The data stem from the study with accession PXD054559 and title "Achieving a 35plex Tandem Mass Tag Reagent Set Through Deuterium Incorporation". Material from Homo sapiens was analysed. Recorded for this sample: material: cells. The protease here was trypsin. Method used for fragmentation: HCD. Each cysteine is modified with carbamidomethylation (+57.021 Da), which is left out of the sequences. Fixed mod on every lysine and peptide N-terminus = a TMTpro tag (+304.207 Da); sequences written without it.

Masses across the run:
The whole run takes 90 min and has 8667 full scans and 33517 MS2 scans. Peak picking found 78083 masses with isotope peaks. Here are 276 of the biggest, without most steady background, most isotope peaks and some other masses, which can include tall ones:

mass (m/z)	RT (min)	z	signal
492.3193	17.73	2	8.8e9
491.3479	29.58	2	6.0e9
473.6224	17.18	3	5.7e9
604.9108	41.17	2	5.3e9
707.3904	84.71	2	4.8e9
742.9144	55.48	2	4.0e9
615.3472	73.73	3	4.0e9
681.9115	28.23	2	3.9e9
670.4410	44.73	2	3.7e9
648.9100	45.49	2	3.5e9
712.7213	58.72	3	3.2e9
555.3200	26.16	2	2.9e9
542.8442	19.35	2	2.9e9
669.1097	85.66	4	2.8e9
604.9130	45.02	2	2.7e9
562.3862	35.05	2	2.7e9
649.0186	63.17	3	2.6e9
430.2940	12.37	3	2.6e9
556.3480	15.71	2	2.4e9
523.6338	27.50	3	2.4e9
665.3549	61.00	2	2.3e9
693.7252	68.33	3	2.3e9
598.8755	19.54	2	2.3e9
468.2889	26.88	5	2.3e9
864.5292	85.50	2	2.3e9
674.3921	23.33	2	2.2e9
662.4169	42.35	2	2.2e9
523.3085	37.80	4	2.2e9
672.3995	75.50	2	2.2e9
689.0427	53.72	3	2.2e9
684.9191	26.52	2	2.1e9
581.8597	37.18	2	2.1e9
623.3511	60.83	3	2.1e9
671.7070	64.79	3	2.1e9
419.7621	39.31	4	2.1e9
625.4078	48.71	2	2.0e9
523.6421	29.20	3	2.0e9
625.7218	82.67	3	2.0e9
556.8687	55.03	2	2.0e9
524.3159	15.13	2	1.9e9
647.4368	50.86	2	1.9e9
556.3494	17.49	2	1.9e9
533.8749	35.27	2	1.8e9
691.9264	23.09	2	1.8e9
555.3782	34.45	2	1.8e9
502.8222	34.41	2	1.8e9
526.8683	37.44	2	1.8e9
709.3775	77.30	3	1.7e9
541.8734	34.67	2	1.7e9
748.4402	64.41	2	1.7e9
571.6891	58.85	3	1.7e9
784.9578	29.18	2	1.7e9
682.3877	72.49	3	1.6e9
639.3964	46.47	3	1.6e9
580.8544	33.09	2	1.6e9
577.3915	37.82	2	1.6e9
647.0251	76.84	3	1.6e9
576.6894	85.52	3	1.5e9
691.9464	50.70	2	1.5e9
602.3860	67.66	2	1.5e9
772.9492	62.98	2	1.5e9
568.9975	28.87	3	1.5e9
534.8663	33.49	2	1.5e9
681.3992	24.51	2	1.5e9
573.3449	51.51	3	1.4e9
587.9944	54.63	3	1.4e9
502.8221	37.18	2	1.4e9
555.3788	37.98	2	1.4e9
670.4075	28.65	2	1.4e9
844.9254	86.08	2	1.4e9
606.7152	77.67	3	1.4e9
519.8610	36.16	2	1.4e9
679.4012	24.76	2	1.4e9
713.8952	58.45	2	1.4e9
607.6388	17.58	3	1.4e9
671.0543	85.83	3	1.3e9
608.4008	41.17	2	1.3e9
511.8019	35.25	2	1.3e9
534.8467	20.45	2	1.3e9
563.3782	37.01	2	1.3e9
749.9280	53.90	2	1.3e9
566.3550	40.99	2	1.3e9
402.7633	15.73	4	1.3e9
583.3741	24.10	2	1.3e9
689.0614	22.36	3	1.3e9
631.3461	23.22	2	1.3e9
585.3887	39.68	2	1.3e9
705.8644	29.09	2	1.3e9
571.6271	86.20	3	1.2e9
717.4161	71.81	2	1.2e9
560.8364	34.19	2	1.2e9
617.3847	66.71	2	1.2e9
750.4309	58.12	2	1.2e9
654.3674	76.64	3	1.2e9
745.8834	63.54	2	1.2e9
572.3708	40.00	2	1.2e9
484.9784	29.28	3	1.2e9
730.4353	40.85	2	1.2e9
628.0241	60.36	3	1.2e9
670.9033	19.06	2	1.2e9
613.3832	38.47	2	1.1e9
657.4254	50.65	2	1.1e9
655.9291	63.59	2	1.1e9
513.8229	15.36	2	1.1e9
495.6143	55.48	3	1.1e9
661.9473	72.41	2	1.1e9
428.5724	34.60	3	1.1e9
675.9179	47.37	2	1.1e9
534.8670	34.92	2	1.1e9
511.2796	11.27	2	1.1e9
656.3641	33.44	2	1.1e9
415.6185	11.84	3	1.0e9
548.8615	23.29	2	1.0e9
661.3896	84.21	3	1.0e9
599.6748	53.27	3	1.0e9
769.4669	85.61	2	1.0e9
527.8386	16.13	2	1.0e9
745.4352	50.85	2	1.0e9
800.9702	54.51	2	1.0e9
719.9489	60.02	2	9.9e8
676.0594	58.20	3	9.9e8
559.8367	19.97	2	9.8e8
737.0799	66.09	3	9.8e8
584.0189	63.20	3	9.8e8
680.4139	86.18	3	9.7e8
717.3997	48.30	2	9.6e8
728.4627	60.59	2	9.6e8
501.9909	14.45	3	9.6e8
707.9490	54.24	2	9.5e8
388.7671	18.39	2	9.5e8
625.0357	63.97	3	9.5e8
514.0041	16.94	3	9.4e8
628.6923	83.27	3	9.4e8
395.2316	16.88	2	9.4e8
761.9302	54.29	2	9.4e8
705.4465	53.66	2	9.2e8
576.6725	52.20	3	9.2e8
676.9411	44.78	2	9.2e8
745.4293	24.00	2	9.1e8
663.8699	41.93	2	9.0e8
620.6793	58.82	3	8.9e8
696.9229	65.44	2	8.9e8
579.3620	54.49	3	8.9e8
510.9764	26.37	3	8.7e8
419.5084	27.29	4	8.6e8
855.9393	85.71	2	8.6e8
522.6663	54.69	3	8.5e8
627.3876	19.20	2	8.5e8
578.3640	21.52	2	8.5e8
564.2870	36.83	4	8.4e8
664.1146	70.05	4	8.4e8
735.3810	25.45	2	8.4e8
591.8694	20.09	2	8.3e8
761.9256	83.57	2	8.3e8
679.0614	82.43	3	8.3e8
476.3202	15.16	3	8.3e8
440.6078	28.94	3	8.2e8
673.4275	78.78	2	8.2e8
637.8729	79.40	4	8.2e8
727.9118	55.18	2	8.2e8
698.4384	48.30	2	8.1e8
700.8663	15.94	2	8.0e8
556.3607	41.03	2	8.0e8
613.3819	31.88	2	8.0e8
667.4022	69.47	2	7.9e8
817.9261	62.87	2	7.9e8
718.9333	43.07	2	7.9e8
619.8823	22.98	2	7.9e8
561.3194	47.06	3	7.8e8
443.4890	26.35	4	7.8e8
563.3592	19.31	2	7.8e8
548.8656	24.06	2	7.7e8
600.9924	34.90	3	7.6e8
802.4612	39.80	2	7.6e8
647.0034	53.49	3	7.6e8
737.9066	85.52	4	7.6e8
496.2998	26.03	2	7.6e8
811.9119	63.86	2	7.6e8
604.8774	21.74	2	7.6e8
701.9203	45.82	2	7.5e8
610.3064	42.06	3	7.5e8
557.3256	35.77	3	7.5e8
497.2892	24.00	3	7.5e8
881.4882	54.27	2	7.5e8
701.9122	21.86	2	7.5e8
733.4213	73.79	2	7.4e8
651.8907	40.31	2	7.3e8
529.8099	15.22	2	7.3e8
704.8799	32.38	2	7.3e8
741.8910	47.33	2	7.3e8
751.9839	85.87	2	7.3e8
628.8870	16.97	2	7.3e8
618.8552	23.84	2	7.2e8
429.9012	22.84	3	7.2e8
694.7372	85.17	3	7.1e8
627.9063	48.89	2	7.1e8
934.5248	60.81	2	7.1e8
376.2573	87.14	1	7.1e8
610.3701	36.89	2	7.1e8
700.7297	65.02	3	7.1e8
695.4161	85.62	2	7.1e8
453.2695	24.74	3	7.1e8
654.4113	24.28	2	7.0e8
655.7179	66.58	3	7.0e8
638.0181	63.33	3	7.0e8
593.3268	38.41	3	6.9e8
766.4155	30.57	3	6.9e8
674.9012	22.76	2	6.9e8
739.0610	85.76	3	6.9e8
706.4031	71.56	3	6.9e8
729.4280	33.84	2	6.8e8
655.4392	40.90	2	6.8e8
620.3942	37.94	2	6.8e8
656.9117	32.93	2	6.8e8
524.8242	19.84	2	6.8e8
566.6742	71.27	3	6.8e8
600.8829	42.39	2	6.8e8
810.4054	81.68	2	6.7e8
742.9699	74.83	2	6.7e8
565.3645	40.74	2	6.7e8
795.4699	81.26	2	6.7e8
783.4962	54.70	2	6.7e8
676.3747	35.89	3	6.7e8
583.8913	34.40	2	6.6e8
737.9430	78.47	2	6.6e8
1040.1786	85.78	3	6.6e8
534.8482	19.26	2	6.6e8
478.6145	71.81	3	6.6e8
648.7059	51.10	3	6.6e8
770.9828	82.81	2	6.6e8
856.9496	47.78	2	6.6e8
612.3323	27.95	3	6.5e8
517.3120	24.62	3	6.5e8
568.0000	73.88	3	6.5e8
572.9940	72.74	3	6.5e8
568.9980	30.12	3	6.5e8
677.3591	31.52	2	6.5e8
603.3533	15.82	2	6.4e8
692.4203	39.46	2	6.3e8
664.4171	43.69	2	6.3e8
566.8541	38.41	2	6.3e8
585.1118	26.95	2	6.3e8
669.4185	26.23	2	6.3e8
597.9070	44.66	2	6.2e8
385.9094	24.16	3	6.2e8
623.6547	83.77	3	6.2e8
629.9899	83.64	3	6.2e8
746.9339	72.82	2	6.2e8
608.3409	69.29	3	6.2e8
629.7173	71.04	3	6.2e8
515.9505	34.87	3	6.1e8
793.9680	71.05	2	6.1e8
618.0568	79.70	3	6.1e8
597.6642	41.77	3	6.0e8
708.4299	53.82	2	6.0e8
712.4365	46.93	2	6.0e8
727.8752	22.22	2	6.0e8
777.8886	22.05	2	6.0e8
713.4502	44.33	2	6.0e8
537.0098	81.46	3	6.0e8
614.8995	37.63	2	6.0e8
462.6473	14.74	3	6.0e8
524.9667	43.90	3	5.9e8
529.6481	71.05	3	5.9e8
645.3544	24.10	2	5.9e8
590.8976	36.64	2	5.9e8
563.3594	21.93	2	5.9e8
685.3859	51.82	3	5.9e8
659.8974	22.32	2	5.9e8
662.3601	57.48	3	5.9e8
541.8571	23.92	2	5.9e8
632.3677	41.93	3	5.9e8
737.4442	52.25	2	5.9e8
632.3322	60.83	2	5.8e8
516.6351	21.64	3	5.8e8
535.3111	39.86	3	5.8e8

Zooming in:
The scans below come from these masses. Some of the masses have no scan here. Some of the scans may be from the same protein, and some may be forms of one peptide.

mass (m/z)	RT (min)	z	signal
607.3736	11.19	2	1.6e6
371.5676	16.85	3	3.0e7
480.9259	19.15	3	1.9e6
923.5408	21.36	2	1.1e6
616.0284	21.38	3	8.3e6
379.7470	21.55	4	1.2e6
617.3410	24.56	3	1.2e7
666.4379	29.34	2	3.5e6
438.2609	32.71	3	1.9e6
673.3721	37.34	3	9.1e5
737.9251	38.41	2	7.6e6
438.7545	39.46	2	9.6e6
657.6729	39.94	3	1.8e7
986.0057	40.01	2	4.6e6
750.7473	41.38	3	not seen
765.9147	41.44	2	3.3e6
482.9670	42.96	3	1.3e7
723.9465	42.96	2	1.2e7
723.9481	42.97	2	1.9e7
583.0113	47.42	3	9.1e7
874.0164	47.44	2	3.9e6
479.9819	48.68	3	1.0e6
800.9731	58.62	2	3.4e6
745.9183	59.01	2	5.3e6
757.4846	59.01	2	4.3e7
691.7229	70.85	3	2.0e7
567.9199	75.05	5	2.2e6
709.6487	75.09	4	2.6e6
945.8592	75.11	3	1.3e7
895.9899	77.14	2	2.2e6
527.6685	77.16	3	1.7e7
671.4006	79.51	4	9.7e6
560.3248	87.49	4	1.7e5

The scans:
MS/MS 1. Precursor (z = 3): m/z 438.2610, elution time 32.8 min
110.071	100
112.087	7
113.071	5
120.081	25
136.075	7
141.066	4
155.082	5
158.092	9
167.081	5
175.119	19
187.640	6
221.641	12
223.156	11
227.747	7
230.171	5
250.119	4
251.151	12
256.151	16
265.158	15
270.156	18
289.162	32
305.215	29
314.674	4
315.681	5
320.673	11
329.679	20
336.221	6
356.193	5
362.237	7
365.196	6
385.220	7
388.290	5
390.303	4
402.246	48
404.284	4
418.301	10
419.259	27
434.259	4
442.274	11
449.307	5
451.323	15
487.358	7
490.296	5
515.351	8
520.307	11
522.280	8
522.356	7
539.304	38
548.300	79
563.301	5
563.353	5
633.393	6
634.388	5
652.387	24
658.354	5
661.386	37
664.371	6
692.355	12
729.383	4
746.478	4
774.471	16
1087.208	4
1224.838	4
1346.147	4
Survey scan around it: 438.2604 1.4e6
Best hit: NELLHLGGR
Assignment confidence: high, 99%
Source protein: Superkiller complex protein 3 (SKIC3, Q6PGP7)
Fragment ions:
mz,ion
110.071,imm(H)
548.300,b(2)
402.246,y(4)
539.304,y(5)
661.386,b(3)
289.162,y(3)
305.215,intact tag
419.259,b(1)
652.387,y(6)
175.119,y(1)
270.156,y(5)^2+
774.471,b(4)
251.151,internal LH
520.307,a(2)
223.156,internal LH-CO
158.092,y(1)-NH3
522.280,y(5)-NH3
112.087,imm(R-NH3)
385.220,y(4)-NH3
633.393,a(3)
365.196,internal HLGG
746.478,a(4)

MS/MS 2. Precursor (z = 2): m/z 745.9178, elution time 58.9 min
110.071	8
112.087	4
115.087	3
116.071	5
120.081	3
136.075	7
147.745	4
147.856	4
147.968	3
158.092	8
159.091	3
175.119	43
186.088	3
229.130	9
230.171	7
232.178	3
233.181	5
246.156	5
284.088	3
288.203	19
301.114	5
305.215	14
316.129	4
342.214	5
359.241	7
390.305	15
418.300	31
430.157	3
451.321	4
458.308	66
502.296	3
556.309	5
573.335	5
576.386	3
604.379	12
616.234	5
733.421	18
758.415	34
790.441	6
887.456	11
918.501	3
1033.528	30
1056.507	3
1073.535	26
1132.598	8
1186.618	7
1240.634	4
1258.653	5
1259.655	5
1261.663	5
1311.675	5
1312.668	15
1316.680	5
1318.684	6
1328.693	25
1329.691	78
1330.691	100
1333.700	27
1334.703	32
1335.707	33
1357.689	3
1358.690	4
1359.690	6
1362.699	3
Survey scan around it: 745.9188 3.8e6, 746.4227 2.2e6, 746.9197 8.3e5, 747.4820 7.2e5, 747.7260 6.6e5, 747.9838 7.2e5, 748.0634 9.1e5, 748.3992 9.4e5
Best hit: LWEGQDVLAR
Assignment confidence: high, 99%
Source protein: PHD finger protein 1 (PHF1, O43189)
Fragment ions:
mz,ion
458.308,y(4)
175.119,y(1)
758.415,y(7)
418.300,b(1)
1033.528,b(6)
1073.535,y(9)
733.421,b(3)
390.305,a(1)
305.215,intact tag
604.379,b(2)
887.456,y(8)
229.130,y(2)-NH3
158.092,y(1)-NH3
1132.598,b(7)
359.241,y(3)
790.441,b(4)
342.214,y(3)-NH3
301.114,internal GQD
573.335,y(5)
246.156,y(2)
556.309,y(5)-NH3
112.087,imm(R-NH3)
316.129,internal WE
159.091,imm(W)
430.157,internal EGQD
918.501,b(5)
576.386,a(2)
186.088,internal GQ
1056.507,y(9)-NH3

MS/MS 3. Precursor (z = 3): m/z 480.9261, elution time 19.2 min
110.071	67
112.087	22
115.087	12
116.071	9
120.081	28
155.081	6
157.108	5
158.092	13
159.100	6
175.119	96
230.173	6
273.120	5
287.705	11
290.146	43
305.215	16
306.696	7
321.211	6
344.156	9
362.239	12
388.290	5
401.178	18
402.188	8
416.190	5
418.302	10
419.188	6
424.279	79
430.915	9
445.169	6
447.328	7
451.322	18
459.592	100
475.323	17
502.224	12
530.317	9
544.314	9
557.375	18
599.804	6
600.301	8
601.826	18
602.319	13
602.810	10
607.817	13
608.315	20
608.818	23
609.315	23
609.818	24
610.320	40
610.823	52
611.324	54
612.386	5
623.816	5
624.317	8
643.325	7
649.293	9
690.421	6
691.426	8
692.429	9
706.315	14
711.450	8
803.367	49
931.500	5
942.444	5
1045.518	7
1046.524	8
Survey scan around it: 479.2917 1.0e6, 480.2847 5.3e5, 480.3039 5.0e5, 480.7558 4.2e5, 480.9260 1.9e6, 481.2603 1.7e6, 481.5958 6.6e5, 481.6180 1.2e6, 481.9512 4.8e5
Best hit: LRPGFM[+15.9949]EDR
Assignment confidence: high, 98%
Source protein: DBIRD complex subunit ZNF326 (ZNF326, Q5BKZ1)
Fragment ions:
mz,ion
459.592,precursor-CH4SO^3+
175.119,y(1)
803.367,y(7)-CH4SO
290.146,y(2)
120.081,imm(F)
112.087,imm(R-NH3)
401.178,y(3)-H2O
557.375,b(2)-NH3
305.215,intact tag
706.315,y(6)-CH4SO
158.092,y(1)-NH3
502.224,y(4)-CH4SO
287.705,b(2)^2+
418.302,b(1)
649.293,y(5)-CH4SO
711.450,b(4)-NH3
419.188,y(3)
157.108,y(1)-H2O
273.120,y(2)-NH3

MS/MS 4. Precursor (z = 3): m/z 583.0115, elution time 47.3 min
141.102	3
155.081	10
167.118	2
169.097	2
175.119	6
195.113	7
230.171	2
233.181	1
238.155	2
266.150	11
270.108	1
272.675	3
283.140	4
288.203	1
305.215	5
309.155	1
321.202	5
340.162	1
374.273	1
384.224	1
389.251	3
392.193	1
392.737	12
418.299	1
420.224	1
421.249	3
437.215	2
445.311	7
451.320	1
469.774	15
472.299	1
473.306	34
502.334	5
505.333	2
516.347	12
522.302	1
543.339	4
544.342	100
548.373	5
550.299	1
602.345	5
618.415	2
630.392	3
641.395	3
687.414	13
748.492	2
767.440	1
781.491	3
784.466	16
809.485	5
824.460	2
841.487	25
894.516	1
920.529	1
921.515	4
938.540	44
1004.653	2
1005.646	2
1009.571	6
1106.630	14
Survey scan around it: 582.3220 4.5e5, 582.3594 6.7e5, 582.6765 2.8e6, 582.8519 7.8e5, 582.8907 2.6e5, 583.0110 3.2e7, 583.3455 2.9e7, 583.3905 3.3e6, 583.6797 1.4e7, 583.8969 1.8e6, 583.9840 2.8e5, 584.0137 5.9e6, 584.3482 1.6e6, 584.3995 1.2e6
Best hit: PAAPPAPGPGQLTLR
Assignment confidence: high, 99%
Source protein: Synaptic vesicle membrane protein VAT-1 homolog (VAT1, Q99536)
Fragment ions:
mz,ion
544.342,b(3)
938.540,y(9)
473.306,b(2)
841.487,y(8)
784.466,y(7)
469.774,y(9)^2+
1106.630,y(11)
687.414,y(6)
392.737,y(7)^2+
516.347,a(3)
266.150,internal APP
155.081,internal PG
195.113,internal PP
445.311,a(2)
1009.571,y(10)
175.119,y(1)
502.334,y(4)
602.345,y(12)^2+
809.485,b(6)
305.215,intact tag
921.515,y(9)-NH3
283.140,internal PGQ
630.392,y(5)
389.251,y(3)
141.102,internal AP-CO
781.491,a(6)
421.249,y(8)^2+
641.395,b(4)
169.097,internal AP
824.460,y(8)-NH3
167.118,internal PP-CO
437.215,internal PGPGQ
288.203,y(2)
550.299,internal PGPGQL
309.155,internal PGPG
374.273,a(1)
767.440,y(7)-NH3
920.529,y(9)-H2O
420.224,internal PPAPG
384.224,y(7)-NH3^2+
340.162,internal GPGQ

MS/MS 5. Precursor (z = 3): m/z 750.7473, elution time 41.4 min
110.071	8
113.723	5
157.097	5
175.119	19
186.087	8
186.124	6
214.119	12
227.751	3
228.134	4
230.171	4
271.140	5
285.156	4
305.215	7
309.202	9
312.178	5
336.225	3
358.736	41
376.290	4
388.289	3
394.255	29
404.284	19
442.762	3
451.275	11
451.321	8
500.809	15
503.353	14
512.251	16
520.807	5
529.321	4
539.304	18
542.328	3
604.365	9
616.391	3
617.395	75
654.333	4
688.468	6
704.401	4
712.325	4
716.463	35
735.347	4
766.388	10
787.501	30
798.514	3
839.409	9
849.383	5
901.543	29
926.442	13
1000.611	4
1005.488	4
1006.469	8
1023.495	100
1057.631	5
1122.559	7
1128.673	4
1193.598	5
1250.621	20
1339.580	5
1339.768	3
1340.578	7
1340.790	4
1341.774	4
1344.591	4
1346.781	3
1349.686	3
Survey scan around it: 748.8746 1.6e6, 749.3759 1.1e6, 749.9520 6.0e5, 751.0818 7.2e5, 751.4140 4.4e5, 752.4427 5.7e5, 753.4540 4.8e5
Best hit: VVNVANVGAVPSGQDNIHR
Assignment confidence: high, 99%
Source protein: AP-3 complex subunit beta-1 (AP3B1, O00203)
Fragment ions:
mz,ion
1023.495,y(9)
617.395,b(3)
716.463,b(4)
787.501,b(5)
901.543,b(6)
1250.621,y(12)
404.284,b(1)
175.119,y(1)
539.304,y(4)
512.251,y(9)^2+
503.353,b(2)
926.442,y(8)
214.119,internal VN
839.409,y(7)
186.087,internal AN
110.071,imm(H)
1006.469,y(9)-NH3
305.215,intact tag
1122.559,y(10)
186.124,internal VN-CO
688.468,a(4)
1193.598,y(11)
157.097,internal VG
312.178,y(2)
1057.631,b(8)
271.140,internal NVG
654.333,y(5)
1000.611,b(7)
228.134,internal NI
1005.488,y(9)-H2O
285.156,internal NVA
1128.673,b(9)
376.290,a(1)
1349.686,y(13)

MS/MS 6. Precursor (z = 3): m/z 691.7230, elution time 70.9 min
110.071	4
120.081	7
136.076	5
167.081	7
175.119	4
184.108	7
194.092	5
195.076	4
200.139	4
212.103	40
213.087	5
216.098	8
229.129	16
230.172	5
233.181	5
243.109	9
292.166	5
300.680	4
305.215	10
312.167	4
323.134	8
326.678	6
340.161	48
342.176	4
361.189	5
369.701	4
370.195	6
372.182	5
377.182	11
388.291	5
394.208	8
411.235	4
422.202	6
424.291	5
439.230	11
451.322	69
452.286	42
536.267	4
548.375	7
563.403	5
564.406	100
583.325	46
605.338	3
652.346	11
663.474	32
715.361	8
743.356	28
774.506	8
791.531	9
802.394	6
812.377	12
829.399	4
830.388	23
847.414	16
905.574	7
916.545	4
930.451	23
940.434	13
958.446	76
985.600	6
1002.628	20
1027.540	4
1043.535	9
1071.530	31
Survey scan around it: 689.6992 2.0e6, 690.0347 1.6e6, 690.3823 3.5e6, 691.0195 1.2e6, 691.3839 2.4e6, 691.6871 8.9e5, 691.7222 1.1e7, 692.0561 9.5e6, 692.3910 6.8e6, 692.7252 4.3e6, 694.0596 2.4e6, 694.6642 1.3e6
Best hit: FMCSQLPNQVLK
Assignment confidence: high, 99%
Source protein: EH domain-containing protein 4 (EHD4, Q9H223)
Fragment ions:
mz,ion
564.406,y(2)
958.446,b(5)
451.322,y(1)
340.161,internal PNQ
583.325,b(2)
452.286,b(1)
212.103,internal PN
663.474,y(3)
1071.530,b(6)
743.356,b(3)
830.388,b(4)
930.451,a(5)
1002.628,y(6)
940.434,b(5)-H2O
812.377,b(4)-H2O
439.230,internal PNQV
305.215,intact tag
243.109,internal NQ
1043.535,a(6)
791.531,y(4)
774.506,y(4)-NH3
715.361,a(3)
216.098,internal SQ
120.081,imm(F)
184.108,internal PN-CO
905.574,y(5)
985.600,y(6)-NH3
802.394,a(4)
424.291,a(1)
342.176,internal NQV

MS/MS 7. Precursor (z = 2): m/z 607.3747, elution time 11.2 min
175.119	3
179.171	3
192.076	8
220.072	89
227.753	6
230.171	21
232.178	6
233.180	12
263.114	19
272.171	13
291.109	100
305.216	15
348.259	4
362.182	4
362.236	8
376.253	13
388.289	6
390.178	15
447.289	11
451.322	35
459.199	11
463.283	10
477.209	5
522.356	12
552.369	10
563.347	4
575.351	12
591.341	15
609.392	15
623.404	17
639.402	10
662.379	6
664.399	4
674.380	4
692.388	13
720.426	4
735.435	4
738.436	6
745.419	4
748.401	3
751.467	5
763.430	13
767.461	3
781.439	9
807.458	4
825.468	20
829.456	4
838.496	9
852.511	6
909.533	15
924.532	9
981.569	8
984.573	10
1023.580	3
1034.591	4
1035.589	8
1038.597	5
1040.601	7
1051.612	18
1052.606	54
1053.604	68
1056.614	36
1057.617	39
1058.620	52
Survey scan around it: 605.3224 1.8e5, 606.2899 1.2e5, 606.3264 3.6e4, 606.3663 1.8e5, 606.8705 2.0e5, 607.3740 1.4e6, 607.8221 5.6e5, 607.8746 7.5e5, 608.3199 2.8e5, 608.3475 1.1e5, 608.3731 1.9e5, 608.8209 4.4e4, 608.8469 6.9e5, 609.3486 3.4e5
Best hit: ASAGTAK
Assignment confidence: fairly high, 90%
Source protein: Superkiller complex protein 3 (SKIC3, Q6PGP7)
Fragment ions:
mz,ion
451.322,y(1)
623.404,y(3)
305.216,intact tag
591.341,b(4)
692.388,b(5)
763.430,b(6)
376.253,b(1)
522.356,y(2)
463.283,b(2)
838.496,y(6)
751.467,y(5)
735.435,a(6)
745.419,b(6)-H2O
674.380,b(5)-H2O
563.347,a(4)
664.399,a(5)
348.259,a(1)

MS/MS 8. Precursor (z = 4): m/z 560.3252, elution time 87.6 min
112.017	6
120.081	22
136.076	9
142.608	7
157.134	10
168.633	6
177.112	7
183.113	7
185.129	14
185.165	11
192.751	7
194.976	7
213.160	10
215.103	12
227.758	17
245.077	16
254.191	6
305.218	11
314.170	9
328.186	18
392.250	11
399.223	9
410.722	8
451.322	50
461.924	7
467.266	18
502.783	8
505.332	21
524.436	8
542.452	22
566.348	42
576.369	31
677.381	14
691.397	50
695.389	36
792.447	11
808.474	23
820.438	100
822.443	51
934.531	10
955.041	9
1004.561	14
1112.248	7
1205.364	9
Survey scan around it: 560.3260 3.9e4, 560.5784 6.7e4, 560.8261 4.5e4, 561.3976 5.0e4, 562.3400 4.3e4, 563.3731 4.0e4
Best hit: SLADELALVDVLEDK
Assignment confidence: high, 99%
Source protein: L-lactate dehydrogenase B chain (LDHB, P07195)
Fragment ions:
mz,ion
820.438,b(5)
691.397,b(4)
451.322,y(1)
566.348,y(2)
695.389,y(3)
576.369,b(3)
808.474,y(4)
505.332,b(2)
328.186,internal LVD
245.077,internal DE
677.381,y(3)-H2O
1004.561,b(7)
185.129,internal LA
215.103,internal VD
392.250,b(1)
305.218,intact tag
185.165,internal LV-CO
792.447,a(5)
213.160,internal LV
157.134,internal LA-CO
399.223,internal ALVD
314.170,internal ELA
502.783,y(6)-H2O^2+

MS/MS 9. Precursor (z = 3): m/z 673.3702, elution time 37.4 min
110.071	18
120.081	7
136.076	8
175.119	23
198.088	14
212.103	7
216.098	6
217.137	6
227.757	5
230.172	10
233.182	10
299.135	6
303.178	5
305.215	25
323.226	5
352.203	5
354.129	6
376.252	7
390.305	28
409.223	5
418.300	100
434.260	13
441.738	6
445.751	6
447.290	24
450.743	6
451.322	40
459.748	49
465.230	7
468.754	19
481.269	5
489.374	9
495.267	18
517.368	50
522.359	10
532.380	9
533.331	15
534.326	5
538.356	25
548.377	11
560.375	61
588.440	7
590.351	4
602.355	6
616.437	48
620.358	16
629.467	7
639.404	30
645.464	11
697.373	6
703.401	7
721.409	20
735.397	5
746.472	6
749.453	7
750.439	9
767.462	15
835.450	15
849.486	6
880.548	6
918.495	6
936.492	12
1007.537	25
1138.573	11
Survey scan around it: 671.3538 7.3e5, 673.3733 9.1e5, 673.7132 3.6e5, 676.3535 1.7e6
Best hit: EVSTNTAMIQTSK
Assignment confidence: fairly high, 90%
Source protein: Keratin, type I cytoskeletal 13 (KRT13, P13646) (or a close relative), a common contaminant
Fragment ions:
mz,ion
451.322,y(1)
639.404,y(3)
1007.537,b(7)
305.215,intact tag
538.356,y(2)
721.409,b(4)
620.358,b(3)
533.331,b(2)
767.462,y(4)
835.450,b(5)
434.260,b(1)
936.492,b(6)
1138.573,b(8)
750.439,y(4)-NH3
703.401,b(4)-H2O
749.453,y(4)-H2O
918.495,b(6)-H2O
602.355,b(3)-H2O
880.548,y(5)

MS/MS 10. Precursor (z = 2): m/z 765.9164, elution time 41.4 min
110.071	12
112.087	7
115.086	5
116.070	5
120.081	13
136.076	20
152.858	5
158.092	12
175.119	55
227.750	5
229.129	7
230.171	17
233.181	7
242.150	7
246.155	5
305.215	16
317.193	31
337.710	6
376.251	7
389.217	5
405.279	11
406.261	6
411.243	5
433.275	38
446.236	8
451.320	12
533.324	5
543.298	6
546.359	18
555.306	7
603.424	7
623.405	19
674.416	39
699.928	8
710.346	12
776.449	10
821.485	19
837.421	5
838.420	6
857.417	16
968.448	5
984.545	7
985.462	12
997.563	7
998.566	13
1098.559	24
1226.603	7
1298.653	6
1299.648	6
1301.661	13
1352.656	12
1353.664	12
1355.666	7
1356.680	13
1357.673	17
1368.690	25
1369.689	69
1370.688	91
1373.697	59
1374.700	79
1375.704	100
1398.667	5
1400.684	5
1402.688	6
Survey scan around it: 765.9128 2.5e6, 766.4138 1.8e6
Best hit: QLQFYTEAAR
Assignment confidence: high, 99%
Source protein: Coiled-coil and C2 domain-containing protein 1A (CC2D1A, Q6P1N0)
Fragment ions:
mz,ion
175.119,y(1)
674.416,b(3)
433.275,b(1)
317.193,y(3)
1098.559,y(9)
136.076,imm(Y)
821.485,b(4)
546.359,b(2)
305.215,intact tag
857.417,y(7)
120.081,imm(F)
158.092,y(1)-NH3
710.346,y(6)
405.279,a(1)
446.236,y(4)
984.545,b(5)
112.087,imm(R-NH3)
229.129,y(2)-NH3
968.448,y(8)-NH3
246.155,y(2)
389.217,internal LQF

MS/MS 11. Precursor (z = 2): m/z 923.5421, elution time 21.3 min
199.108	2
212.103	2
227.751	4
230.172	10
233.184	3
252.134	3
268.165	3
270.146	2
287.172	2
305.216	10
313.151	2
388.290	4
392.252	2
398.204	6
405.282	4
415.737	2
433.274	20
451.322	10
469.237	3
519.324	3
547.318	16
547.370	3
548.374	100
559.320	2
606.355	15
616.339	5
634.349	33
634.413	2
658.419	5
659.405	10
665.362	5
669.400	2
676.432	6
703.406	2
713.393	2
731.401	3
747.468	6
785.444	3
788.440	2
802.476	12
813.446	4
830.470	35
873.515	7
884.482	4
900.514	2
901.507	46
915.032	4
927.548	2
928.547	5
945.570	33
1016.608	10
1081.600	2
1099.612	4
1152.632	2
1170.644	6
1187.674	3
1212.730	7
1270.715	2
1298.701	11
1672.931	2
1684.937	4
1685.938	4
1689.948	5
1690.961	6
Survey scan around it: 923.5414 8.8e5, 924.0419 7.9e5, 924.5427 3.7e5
Best hit: QNSPVAPTAQPK
Assignment confidence: high, 99%
Source protein: Coiled-coil and C2 domain-containing protein 1A (CC2D1A, Q6P1N0)
Fragment ions:
mz,ion
548.374,y(2)
901.507,b(6)
830.470,b(5)
945.570,y(6)
634.349,b(3)
433.274,b(1)
547.318,b(2)
606.355,a(3)
802.476,a(5)
1298.701,b(10)
1016.608,y(7)
305.216,intact tag
659.405,y(3)-NH3
451.322,y(1)
873.515,a(6)
1212.730,y(9)
1170.644,b(9)
676.432,y(3)
747.468,y(4)
398.204,internal NSPV
658.419,y(3)-H2O
928.547,y(6)-NH3
616.339,b(3)-H2O
884.482,b(6)-NH3
405.282,a(1)
1099.612,b(8)
915.032,precursor-NH3^2+
813.446,b(5)-NH3
519.324,a(2)
731.401,b(4)
268.165,internal PVA
252.134,internal APT-H2O
713.393,b(4)-H2O
1152.632,b(9)-H2O
703.406,a(4)
270.146,internal APT
1270.715,a(10)
199.108,internal PT
1081.600,b(8)-H2O

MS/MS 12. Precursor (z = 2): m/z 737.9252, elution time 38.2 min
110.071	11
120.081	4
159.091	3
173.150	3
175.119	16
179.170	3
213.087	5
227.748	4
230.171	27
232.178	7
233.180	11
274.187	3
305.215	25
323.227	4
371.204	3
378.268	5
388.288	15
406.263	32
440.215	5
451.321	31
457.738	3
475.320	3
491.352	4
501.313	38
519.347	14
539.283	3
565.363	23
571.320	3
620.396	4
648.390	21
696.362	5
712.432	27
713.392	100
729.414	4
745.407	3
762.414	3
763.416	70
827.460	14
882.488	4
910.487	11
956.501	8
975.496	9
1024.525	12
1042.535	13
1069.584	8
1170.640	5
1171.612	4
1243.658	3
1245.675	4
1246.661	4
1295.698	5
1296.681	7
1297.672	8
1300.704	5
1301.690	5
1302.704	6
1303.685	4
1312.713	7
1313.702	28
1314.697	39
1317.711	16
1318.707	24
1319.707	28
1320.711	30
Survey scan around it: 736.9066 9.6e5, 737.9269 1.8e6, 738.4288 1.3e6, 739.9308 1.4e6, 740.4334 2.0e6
Best hit: TIEDFNK
Assignment confidence: high, 99%
Source protein: PHD finger protein 23 (PHF23, Q9BUL5)
Fragment ions:
mz,ion
763.416,b(4)
406.263,b(1)
451.321,y(1)
712.432,y(3)
305.215,intact tag
565.363,y(2)
648.390,b(3)
519.347,b(2)
827.460,y(4)
1024.525,b(6)
910.487,b(5)
1069.584,y(6)
956.501,y(5)
378.268,a(1)
620.396,a(3)
491.352,a(2)
882.488,a(5)
729.414,precursor-NH3^2+
120.081,imm(F)
745.407,b(4)-H2O

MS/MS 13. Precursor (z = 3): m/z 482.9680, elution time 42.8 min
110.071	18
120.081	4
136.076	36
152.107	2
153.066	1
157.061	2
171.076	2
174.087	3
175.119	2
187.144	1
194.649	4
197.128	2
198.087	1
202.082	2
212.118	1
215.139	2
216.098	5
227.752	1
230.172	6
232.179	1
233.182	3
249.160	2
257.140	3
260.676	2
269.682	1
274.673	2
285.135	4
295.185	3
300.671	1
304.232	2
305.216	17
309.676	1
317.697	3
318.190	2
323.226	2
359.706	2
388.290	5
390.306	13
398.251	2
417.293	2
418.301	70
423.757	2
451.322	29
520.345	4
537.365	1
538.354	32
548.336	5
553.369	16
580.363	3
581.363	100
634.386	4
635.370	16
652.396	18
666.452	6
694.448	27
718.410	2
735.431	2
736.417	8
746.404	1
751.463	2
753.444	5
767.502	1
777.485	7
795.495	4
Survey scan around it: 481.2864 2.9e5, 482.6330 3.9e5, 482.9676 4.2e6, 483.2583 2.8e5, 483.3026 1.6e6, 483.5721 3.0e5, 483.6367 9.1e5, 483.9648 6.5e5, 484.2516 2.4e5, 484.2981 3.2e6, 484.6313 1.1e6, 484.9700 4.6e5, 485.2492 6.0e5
Best hit: LYLTNSK
Assignment confidence: high, 99%
Source protein: AP-3 complex subunit beta-1 (AP3B1, O00203) (or a close relative)
Fragment ions:
mz,ion
581.363,b(2)
418.301,b(1)
136.076,imm(Y)
538.354,y(2)
451.322,y(1)
694.448,b(3)
652.396,y(3)
305.216,intact tag
635.370,y(3)-NH3
553.369,a(2)
390.306,a(1)
736.417,y(4)-NH3
777.485,b(4)-H2O
666.452,a(3)
753.444,y(4)
216.098,internal TN
795.495,b(4)
520.345,y(2)-H2O
634.386,y(3)-H2O
174.087,internal NS-CO
317.697,y(3)-H2O^2+
260.676,y(2)-H2O^2+
202.082,internal NS
318.190,y(3)-NH3^2+
735.431,y(4)-H2O
197.128,internal LT-H2O
215.139,internal LT
198.087,internal TN-H2O
767.502,a(4)
187.144,internal LT-CO
269.682,y(2)^2+

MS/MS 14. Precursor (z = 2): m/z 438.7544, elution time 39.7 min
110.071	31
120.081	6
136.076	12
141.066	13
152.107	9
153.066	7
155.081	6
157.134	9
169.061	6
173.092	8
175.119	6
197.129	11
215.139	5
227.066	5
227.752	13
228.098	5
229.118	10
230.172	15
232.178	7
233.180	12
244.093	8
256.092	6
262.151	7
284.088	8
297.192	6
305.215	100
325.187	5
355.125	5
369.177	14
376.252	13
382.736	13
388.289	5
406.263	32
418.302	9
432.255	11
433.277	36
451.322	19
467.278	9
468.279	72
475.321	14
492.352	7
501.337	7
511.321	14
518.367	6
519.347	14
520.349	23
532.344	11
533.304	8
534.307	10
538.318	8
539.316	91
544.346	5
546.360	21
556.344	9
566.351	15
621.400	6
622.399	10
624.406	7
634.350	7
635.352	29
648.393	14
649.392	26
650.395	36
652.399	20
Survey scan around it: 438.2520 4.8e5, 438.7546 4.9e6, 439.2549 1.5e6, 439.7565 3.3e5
Best hit: not identified

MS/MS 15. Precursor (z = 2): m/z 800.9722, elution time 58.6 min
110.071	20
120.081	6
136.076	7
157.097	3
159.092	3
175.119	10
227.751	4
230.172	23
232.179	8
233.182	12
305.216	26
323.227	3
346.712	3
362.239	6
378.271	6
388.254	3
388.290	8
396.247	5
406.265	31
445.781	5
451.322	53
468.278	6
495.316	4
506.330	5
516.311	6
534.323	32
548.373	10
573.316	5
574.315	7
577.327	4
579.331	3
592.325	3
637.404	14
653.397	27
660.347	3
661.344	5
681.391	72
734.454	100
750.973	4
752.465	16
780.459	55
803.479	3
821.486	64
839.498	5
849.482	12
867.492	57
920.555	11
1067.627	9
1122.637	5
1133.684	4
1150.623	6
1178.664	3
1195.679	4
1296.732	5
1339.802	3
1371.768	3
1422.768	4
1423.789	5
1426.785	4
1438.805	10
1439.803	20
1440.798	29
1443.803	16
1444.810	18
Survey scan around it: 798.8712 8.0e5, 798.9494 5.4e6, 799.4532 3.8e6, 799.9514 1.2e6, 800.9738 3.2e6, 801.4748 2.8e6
Best hit: TQFVSPWK
Assignment confidence: high, 99%
Source protein: AP-3 complex subunit beta-1 (AP3B1, O00203)
Fragment ions:
mz,ion
734.454,y(3)
681.391,b(3)
821.486,y(4)
867.492,b(5)
780.459,b(4)
451.322,y(1)
534.323,b(2)
406.265,b(1)
653.397,a(3)
305.216,intact tag
752.465,a(4)
637.404,y(2)
849.482,b(5)-H2O
920.555,y(5)
1067.627,y(6)
1150.623,b(7)
120.081,imm(F)
378.271,a(1)
516.311,b(2)-H2O
839.498,a(5)
506.330,a(2)
1122.637,a(7)
1195.679,y(7)
1178.664,y(7)-NH3
803.479,y(4)-H2O
159.092,imm(W)

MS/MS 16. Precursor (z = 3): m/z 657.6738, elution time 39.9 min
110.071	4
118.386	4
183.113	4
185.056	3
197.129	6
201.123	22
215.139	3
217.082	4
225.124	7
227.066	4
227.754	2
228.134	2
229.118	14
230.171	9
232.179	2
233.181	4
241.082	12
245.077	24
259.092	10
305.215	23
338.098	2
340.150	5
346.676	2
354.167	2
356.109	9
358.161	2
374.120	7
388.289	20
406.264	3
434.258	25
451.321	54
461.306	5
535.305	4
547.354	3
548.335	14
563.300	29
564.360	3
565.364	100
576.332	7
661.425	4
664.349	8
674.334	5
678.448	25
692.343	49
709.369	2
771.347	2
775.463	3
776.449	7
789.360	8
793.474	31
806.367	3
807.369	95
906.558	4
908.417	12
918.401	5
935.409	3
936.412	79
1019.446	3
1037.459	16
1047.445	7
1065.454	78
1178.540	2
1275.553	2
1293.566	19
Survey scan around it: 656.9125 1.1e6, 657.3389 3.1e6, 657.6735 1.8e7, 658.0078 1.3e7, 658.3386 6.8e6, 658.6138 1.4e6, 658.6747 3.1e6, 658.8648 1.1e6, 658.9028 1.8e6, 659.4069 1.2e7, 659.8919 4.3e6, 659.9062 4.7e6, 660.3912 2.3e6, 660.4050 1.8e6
Best hit: EEEDEELDLNK
Assignment confidence: high, 99%
Source protein: Wings apart-like protein homolog (WAPL, Q7Z5K2)
Fragment ions:
mz,ion
565.364,y(2)
807.369,b(4)
936.412,b(5)
1065.454,b(6)
451.321,y(1)
692.343,b(3)
793.474,y(4)
563.300,b(2)
434.258,b(1)
678.448,y(3)
245.077,internal ED
305.215,intact tag
201.123,internal LD-CO
1293.566,b(8)
1037.459,a(6)
229.118,internal LD
548.335,y(2)-NH3
241.082,internal EE-H2O
908.417,a(5)
259.092,internal EE
356.109,internal EED-H2O
664.349,a(3)
789.360,b(4)-H2O
776.449,y(4)-NH3
1047.445,b(6)-H2O
374.120,internal EED
340.150,internal ELD-H2O
918.401,b(5)-H2O
674.334,b(3)-H2O
227.066,internal ED-H2O
217.082,internal ED-CO
661.425,y(3)-NH3
535.305,a(2)
906.558,y(5)
775.463,y(4)-H2O
406.264,a(1)
547.354,y(2)-H2O
1178.540,b(7)
358.161,internal ELD
1275.553,b(8)-H2O
228.134,internal LN

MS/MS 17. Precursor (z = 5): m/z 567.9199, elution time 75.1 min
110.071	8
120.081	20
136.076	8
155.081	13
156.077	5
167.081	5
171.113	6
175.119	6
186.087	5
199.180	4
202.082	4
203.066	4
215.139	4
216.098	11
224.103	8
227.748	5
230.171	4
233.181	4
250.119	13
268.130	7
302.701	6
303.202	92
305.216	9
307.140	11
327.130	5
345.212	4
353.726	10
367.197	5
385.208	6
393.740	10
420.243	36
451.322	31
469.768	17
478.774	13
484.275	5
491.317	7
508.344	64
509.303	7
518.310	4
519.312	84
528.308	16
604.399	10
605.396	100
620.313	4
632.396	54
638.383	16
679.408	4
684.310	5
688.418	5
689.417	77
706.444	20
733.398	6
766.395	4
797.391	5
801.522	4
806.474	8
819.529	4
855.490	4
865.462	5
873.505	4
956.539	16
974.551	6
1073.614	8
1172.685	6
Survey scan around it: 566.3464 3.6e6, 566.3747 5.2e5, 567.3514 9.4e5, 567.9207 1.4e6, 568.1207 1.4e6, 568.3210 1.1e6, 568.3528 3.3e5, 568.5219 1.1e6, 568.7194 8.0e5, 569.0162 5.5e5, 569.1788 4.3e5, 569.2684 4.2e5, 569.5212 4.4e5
Best hit: DVLGPSTVVANSDESQLLTPGK
Assignment confidence: high, 99%
Source protein: Oxysterol-binding protein-related protein 8 (OSBPL8, Q9BZF1)
Fragment ions:
mz,ion
605.396,y(3)
303.202,y(3)^2+
519.312,b(2)
689.417,b(4)
508.344,y(2)
632.396,b(3)
420.243,b(1)
451.322,y(1)
706.444,y(4)
956.539,b(7)-H2O
155.081,internal GP
216.098,internal SQ
353.726,y(4)^2+
604.399,a(3)
305.216,intact tag
1073.614,b(8)
491.317,a(2)
171.113,internal LG
974.551,b(7)
385.208,internal PSTV
1172.685,b(9)
484.275,internal PSTVV
186.087,internal AN
345.212,y(4)-NH3^2+
801.522,y(5)-H2O
873.505,b(6)
855.490,b(6)-H2O
203.066,internal SD
215.139,internal LT
819.529,y(5)
202.082,internal NS

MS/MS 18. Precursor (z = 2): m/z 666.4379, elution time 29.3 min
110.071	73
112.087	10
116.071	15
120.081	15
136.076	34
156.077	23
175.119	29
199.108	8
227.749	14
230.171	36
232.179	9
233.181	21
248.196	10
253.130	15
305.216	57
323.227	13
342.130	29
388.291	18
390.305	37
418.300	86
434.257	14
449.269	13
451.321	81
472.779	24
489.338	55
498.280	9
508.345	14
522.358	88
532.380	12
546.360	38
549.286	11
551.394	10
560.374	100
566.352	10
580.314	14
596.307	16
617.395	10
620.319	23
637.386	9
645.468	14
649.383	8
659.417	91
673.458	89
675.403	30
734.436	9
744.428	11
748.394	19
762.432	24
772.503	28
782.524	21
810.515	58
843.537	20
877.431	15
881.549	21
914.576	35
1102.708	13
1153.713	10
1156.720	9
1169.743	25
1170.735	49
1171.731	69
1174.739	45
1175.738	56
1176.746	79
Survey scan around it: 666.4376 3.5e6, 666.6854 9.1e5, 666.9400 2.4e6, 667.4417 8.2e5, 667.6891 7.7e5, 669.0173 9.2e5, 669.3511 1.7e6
Best hit: LAALHAK
Assignment confidence: high, 99%
Source protein: Coiled-coil and C2 domain-containing protein 1A (CC2D1A, Q6P1N0)
Fragment ions:
mz,ion
560.374,b(3)
659.417,y(3)
673.458,b(4)
522.358,y(2)
418.300,b(1)
451.321,y(1)
110.071,imm(H)
810.515,b(5)
305.216,intact tag
489.338,b(2)
390.305,a(1)
914.576,y(6)
772.503,y(4)
881.549,b(6)
782.524,a(5)
843.537,y(5)
645.468,a(4)
532.380,a(3)

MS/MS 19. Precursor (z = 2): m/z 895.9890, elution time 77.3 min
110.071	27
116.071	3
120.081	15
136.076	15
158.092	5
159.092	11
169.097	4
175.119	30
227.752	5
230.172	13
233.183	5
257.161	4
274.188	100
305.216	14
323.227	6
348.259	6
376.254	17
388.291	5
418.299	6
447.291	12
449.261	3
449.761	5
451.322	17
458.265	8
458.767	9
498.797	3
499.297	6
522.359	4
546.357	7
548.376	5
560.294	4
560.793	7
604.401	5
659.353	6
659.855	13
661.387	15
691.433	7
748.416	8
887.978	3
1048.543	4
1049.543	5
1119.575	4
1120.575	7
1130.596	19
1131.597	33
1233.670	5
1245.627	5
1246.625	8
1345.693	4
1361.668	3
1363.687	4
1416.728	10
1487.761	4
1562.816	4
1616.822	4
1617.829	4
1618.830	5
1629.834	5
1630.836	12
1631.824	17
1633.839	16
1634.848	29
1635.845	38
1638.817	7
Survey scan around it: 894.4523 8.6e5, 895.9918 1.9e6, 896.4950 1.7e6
Best hit: AAVDSWNAIVADVR
Assignment confidence: high, 99%
Source protein: E3 ubiquitin-protein ligase DZIP3 (DZIP3, Q86Y13)
Fragment ions:
mz,ion
274.188,y(2)
175.119,y(1)
1130.596,y(10)
376.254,b(1)
661.387,b(4)
305.216,intact tag
447.291,b(2)
159.092,imm(W)
748.416,b(5)
546.357,b(3)
348.259,a(1)
1049.543,b(7) iso1
1245.627,y(11)
158.092,y(1)-NH3
1048.543,b(7)
1119.575,b(8)
257.161,y(2)-NH3

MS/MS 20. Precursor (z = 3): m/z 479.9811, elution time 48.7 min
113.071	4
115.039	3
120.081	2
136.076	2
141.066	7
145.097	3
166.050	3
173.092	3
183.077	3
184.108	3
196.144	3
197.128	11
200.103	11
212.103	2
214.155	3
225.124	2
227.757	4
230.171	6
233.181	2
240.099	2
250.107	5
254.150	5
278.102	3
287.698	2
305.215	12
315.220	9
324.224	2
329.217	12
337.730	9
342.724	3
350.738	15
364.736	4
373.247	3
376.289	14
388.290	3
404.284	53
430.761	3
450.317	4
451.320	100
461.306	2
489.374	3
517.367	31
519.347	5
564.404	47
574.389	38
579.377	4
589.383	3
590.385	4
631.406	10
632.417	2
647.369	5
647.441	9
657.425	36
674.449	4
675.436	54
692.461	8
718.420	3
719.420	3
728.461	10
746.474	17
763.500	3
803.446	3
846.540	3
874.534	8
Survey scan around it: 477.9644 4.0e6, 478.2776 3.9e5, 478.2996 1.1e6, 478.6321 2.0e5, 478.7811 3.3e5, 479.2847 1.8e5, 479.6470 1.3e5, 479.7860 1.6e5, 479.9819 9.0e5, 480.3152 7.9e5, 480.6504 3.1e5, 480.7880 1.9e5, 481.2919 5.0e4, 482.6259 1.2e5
Best hit: VLGTAQLK
Assignment confidence: high, 99%
Source protein: Coiled-coil and C2 domain-containing protein 1A (CC2D1A, Q6P1N0)
Fragment ions:
mz,ion
451.320,y(1)
675.436,b(4)
404.284,b(1)
564.404,y(2)
574.389,b(3)
657.425,b(4)-H2O
517.367,b(2)
746.474,b(5)
376.289,a(1)
305.215,intact tag
200.103,internal AQ
728.461,b(5)-H2O
647.441,a(4)
874.534,b(6)
692.461,y(3)
674.449,y(3)-H2O
763.500,y(4)
145.097,internal TA-CO
846.540,y(5)-H2O
489.374,a(2)
173.092,internal TA

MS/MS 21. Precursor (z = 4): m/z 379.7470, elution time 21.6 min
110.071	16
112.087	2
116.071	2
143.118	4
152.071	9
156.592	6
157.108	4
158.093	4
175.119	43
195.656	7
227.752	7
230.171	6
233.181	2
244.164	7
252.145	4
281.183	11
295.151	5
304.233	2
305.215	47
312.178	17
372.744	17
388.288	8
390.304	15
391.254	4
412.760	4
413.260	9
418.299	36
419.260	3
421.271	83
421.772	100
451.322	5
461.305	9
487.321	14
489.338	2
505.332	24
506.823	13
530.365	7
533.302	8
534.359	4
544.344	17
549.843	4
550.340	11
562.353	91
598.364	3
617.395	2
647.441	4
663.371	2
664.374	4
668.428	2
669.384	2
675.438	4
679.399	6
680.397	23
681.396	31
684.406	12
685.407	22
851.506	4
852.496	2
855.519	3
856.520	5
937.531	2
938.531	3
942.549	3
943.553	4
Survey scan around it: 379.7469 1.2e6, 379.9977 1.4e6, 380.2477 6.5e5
Best hit: LSGLPKHR
Assignment confidence: high, 99%
Source protein: L-lactate dehydrogenase B chain (LDHB, P07195)
Fragment ions:
mz,ion
562.353,b(3)
421.271,y(4)^2+
305.215,intact tag
175.119,y(1)
418.299,b(1)
505.332,b(2)
312.178,y(2)
544.344,b(3)-H2O
372.744,y(3)^2+
110.071,imm(H)
390.304,a(1)
487.321,b(2)-H2O
281.183,y(4)^3+
530.365,internal PK
156.592,y(2)^2+
295.151,y(2)-NH3
534.359,a(3)
412.760,y(4)-NH3^2+
647.441,a(4)
549.843,y(7)^2+
158.093,y(1)-NH3
157.108,y(1)-H2O
675.438,b(4)
112.087,imm(R-NH3)

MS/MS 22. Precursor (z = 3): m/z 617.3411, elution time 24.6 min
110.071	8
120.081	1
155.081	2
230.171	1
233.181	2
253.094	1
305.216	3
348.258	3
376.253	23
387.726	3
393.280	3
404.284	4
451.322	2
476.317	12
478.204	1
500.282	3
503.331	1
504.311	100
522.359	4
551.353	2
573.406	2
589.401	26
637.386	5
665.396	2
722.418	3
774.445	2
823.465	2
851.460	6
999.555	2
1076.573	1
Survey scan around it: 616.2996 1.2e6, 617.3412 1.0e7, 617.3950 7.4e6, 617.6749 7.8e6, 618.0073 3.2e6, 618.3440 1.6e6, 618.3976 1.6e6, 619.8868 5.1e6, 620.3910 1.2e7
Best hit: VFNGEPGAHDAK
Assignment confidence: high, 99%
Source protein: Histone-lysine N-methyltransferase NSD2 (NSD2, O96028)
Fragment ions:
mz,ion
110.071,imm(H)
851.460,b(5)
637.386,y(3)
522.359,y(2)
404.284,b(1)
305.216,intact tag
500.282,y(7)^2+
722.418,b(4)
387.726,y(4)^2+
451.322,y(1)
823.465,a(5)
999.555,y(7)
551.353,b(2)
774.445,y(4)
665.396,b(3)
478.204,internal PGAHD
1076.573,b(8)
120.081,imm(F)

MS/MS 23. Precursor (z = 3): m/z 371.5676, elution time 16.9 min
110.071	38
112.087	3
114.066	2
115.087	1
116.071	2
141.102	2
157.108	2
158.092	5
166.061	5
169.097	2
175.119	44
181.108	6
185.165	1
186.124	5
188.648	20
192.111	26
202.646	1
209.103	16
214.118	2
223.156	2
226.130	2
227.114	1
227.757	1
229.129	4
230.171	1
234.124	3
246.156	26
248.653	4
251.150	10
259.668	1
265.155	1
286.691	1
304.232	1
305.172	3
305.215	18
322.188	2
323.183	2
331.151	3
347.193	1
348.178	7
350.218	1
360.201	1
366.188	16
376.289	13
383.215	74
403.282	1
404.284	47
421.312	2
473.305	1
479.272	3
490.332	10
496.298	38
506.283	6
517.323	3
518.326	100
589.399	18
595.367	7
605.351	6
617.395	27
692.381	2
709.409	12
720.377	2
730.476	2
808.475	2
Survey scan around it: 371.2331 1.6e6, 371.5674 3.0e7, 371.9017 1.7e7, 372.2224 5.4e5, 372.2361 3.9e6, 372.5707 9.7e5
Best hit: VNVIHAR
Assignment confidence: high, 99%
Source protein: AP-2 complex subunit mu (AP2M1, Q96CW1)
Fragment ions:
mz,ion
518.326,b(2)
383.215,y(3)
404.284,b(1)
175.119,y(1)
110.071,imm(H)
496.298,y(4)
617.395,b(3)
246.156,y(2)
192.111,y(3)^2+
589.399,a(3)
305.215,intact tag
209.103,internal HA
366.188,y(3)-NH3
376.289,a(1)
709.409,y(6)
251.150,internal IH
490.332,a(2)
595.367,y(5)
181.108,internal HA-CO
186.124,internal NV-CO
158.092,y(1)-NH3
229.129,y(2)-NH3
248.653,y(4)^2+
479.272,y(4)-NH3
112.087,imm(R-NH3)
692.381,y(6)-NH3
322.188,internal IHA
223.156,internal IH-CO
214.118,internal NV
730.476,b(4)
157.108,y(1)-H2O
350.218,internal VIH

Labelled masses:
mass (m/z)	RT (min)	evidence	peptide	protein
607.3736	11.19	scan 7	ASAGTAK	SKIC3
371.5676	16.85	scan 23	VNVIHAR	AP2M1
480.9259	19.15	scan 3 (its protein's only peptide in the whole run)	LRPGFM[+15.9949]EDR	ZNF326 (rests on one peptide)
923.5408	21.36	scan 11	QNSPVAPTAQPK	CC2D1A
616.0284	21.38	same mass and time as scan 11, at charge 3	QNSPVAPTAQPK	CC2D1A
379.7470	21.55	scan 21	LSGLPKHR	LDHB
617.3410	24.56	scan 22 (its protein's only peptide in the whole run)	VFNGEPGAHDAK	NSD2 (rests on one peptide)
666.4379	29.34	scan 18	LAALHAK	CC2D1A
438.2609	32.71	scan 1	NELLHLGGR	SKIC3
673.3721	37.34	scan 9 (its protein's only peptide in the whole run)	EVSTNTAMIQTSK	KRT13 (or a close relative), a contaminant (rests on one peptide)
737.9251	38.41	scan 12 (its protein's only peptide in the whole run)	TIEDFNK	PHF23 (rests on one peptide)
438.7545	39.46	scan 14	unknown	-
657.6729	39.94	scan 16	EEEDEELDLNK	WAPL
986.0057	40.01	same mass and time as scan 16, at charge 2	EEEDEELDLNK	WAPL
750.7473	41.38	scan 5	VVNVANVGAVPSGQDNIHR	AP3B1
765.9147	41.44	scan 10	QLQFYTEAAR	CC2D1A
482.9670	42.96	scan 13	LYLTNSK	AP3B1 (or a close relative)
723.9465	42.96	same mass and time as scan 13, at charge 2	LYLTNSK	AP3B1 (or a close relative)
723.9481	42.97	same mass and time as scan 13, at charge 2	LYLTNSK	AP3B1 (or a close relative)
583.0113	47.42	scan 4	PAAPPAPGPGQLTLR	VAT1
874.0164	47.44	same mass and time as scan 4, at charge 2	PAAPPAPGPGQLTLR	VAT1
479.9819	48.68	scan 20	VLGTAQLK	CC2D1A
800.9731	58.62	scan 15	TQFVSPWK	AP3B1
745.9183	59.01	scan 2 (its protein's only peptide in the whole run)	LWEGQDVLAR	PHF1 (rests on one peptide)
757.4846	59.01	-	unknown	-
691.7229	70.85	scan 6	FMCSQLPNQVLK	EHD4
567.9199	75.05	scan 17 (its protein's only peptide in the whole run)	DVLGPSTVVANSDESQLLTPGK	OSBPL8 (rests on one peptide)
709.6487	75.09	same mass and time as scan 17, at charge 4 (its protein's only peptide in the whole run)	DVLGPSTVVANSDESQLLTPGK	OSBPL8 (rests on one peptide)
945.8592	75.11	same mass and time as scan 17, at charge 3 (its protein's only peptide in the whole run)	DVLGPSTVVANSDESQLLTPGK	OSBPL8 (rests on one peptide)
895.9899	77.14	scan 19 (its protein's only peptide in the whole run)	AAVDSWNAIVADVR	DZIP3 (rests on one peptide)
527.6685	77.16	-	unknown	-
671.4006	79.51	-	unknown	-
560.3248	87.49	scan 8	SLADELALVDVLEDK	LDHB

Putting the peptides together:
- Scans 1 and 7: 2 peptides of Superkiller complex protein 3 (SKIC3, Q6PGP7). These scans cover residues 558-564 and 756-764 of its 1564 residues.
- Scans 5, 13 and 15: 3 peptides of AP-3 complex subunit beta-1 (AP3B1, O00203). These scans cover residues 254-261, 543-549 and 1026-1044 of its 1094 residues. 1 of the peptides could also come from a close relative.
- Scans 8 and 21: 2 peptides of L-lactate dehydrogenase B chain (LDHB, P07195). These scans cover residues 44-58 and 151-158 of its 334 residues.
- Scans 10, 11, 18 and 20: 4 peptides of Coiled-coil and C2 domain-containing protein 1A (CC2D1A, Q6P1N0). These scans cover residues 269-275, 453-464, 750-757 and 912-921 of its 951 residues.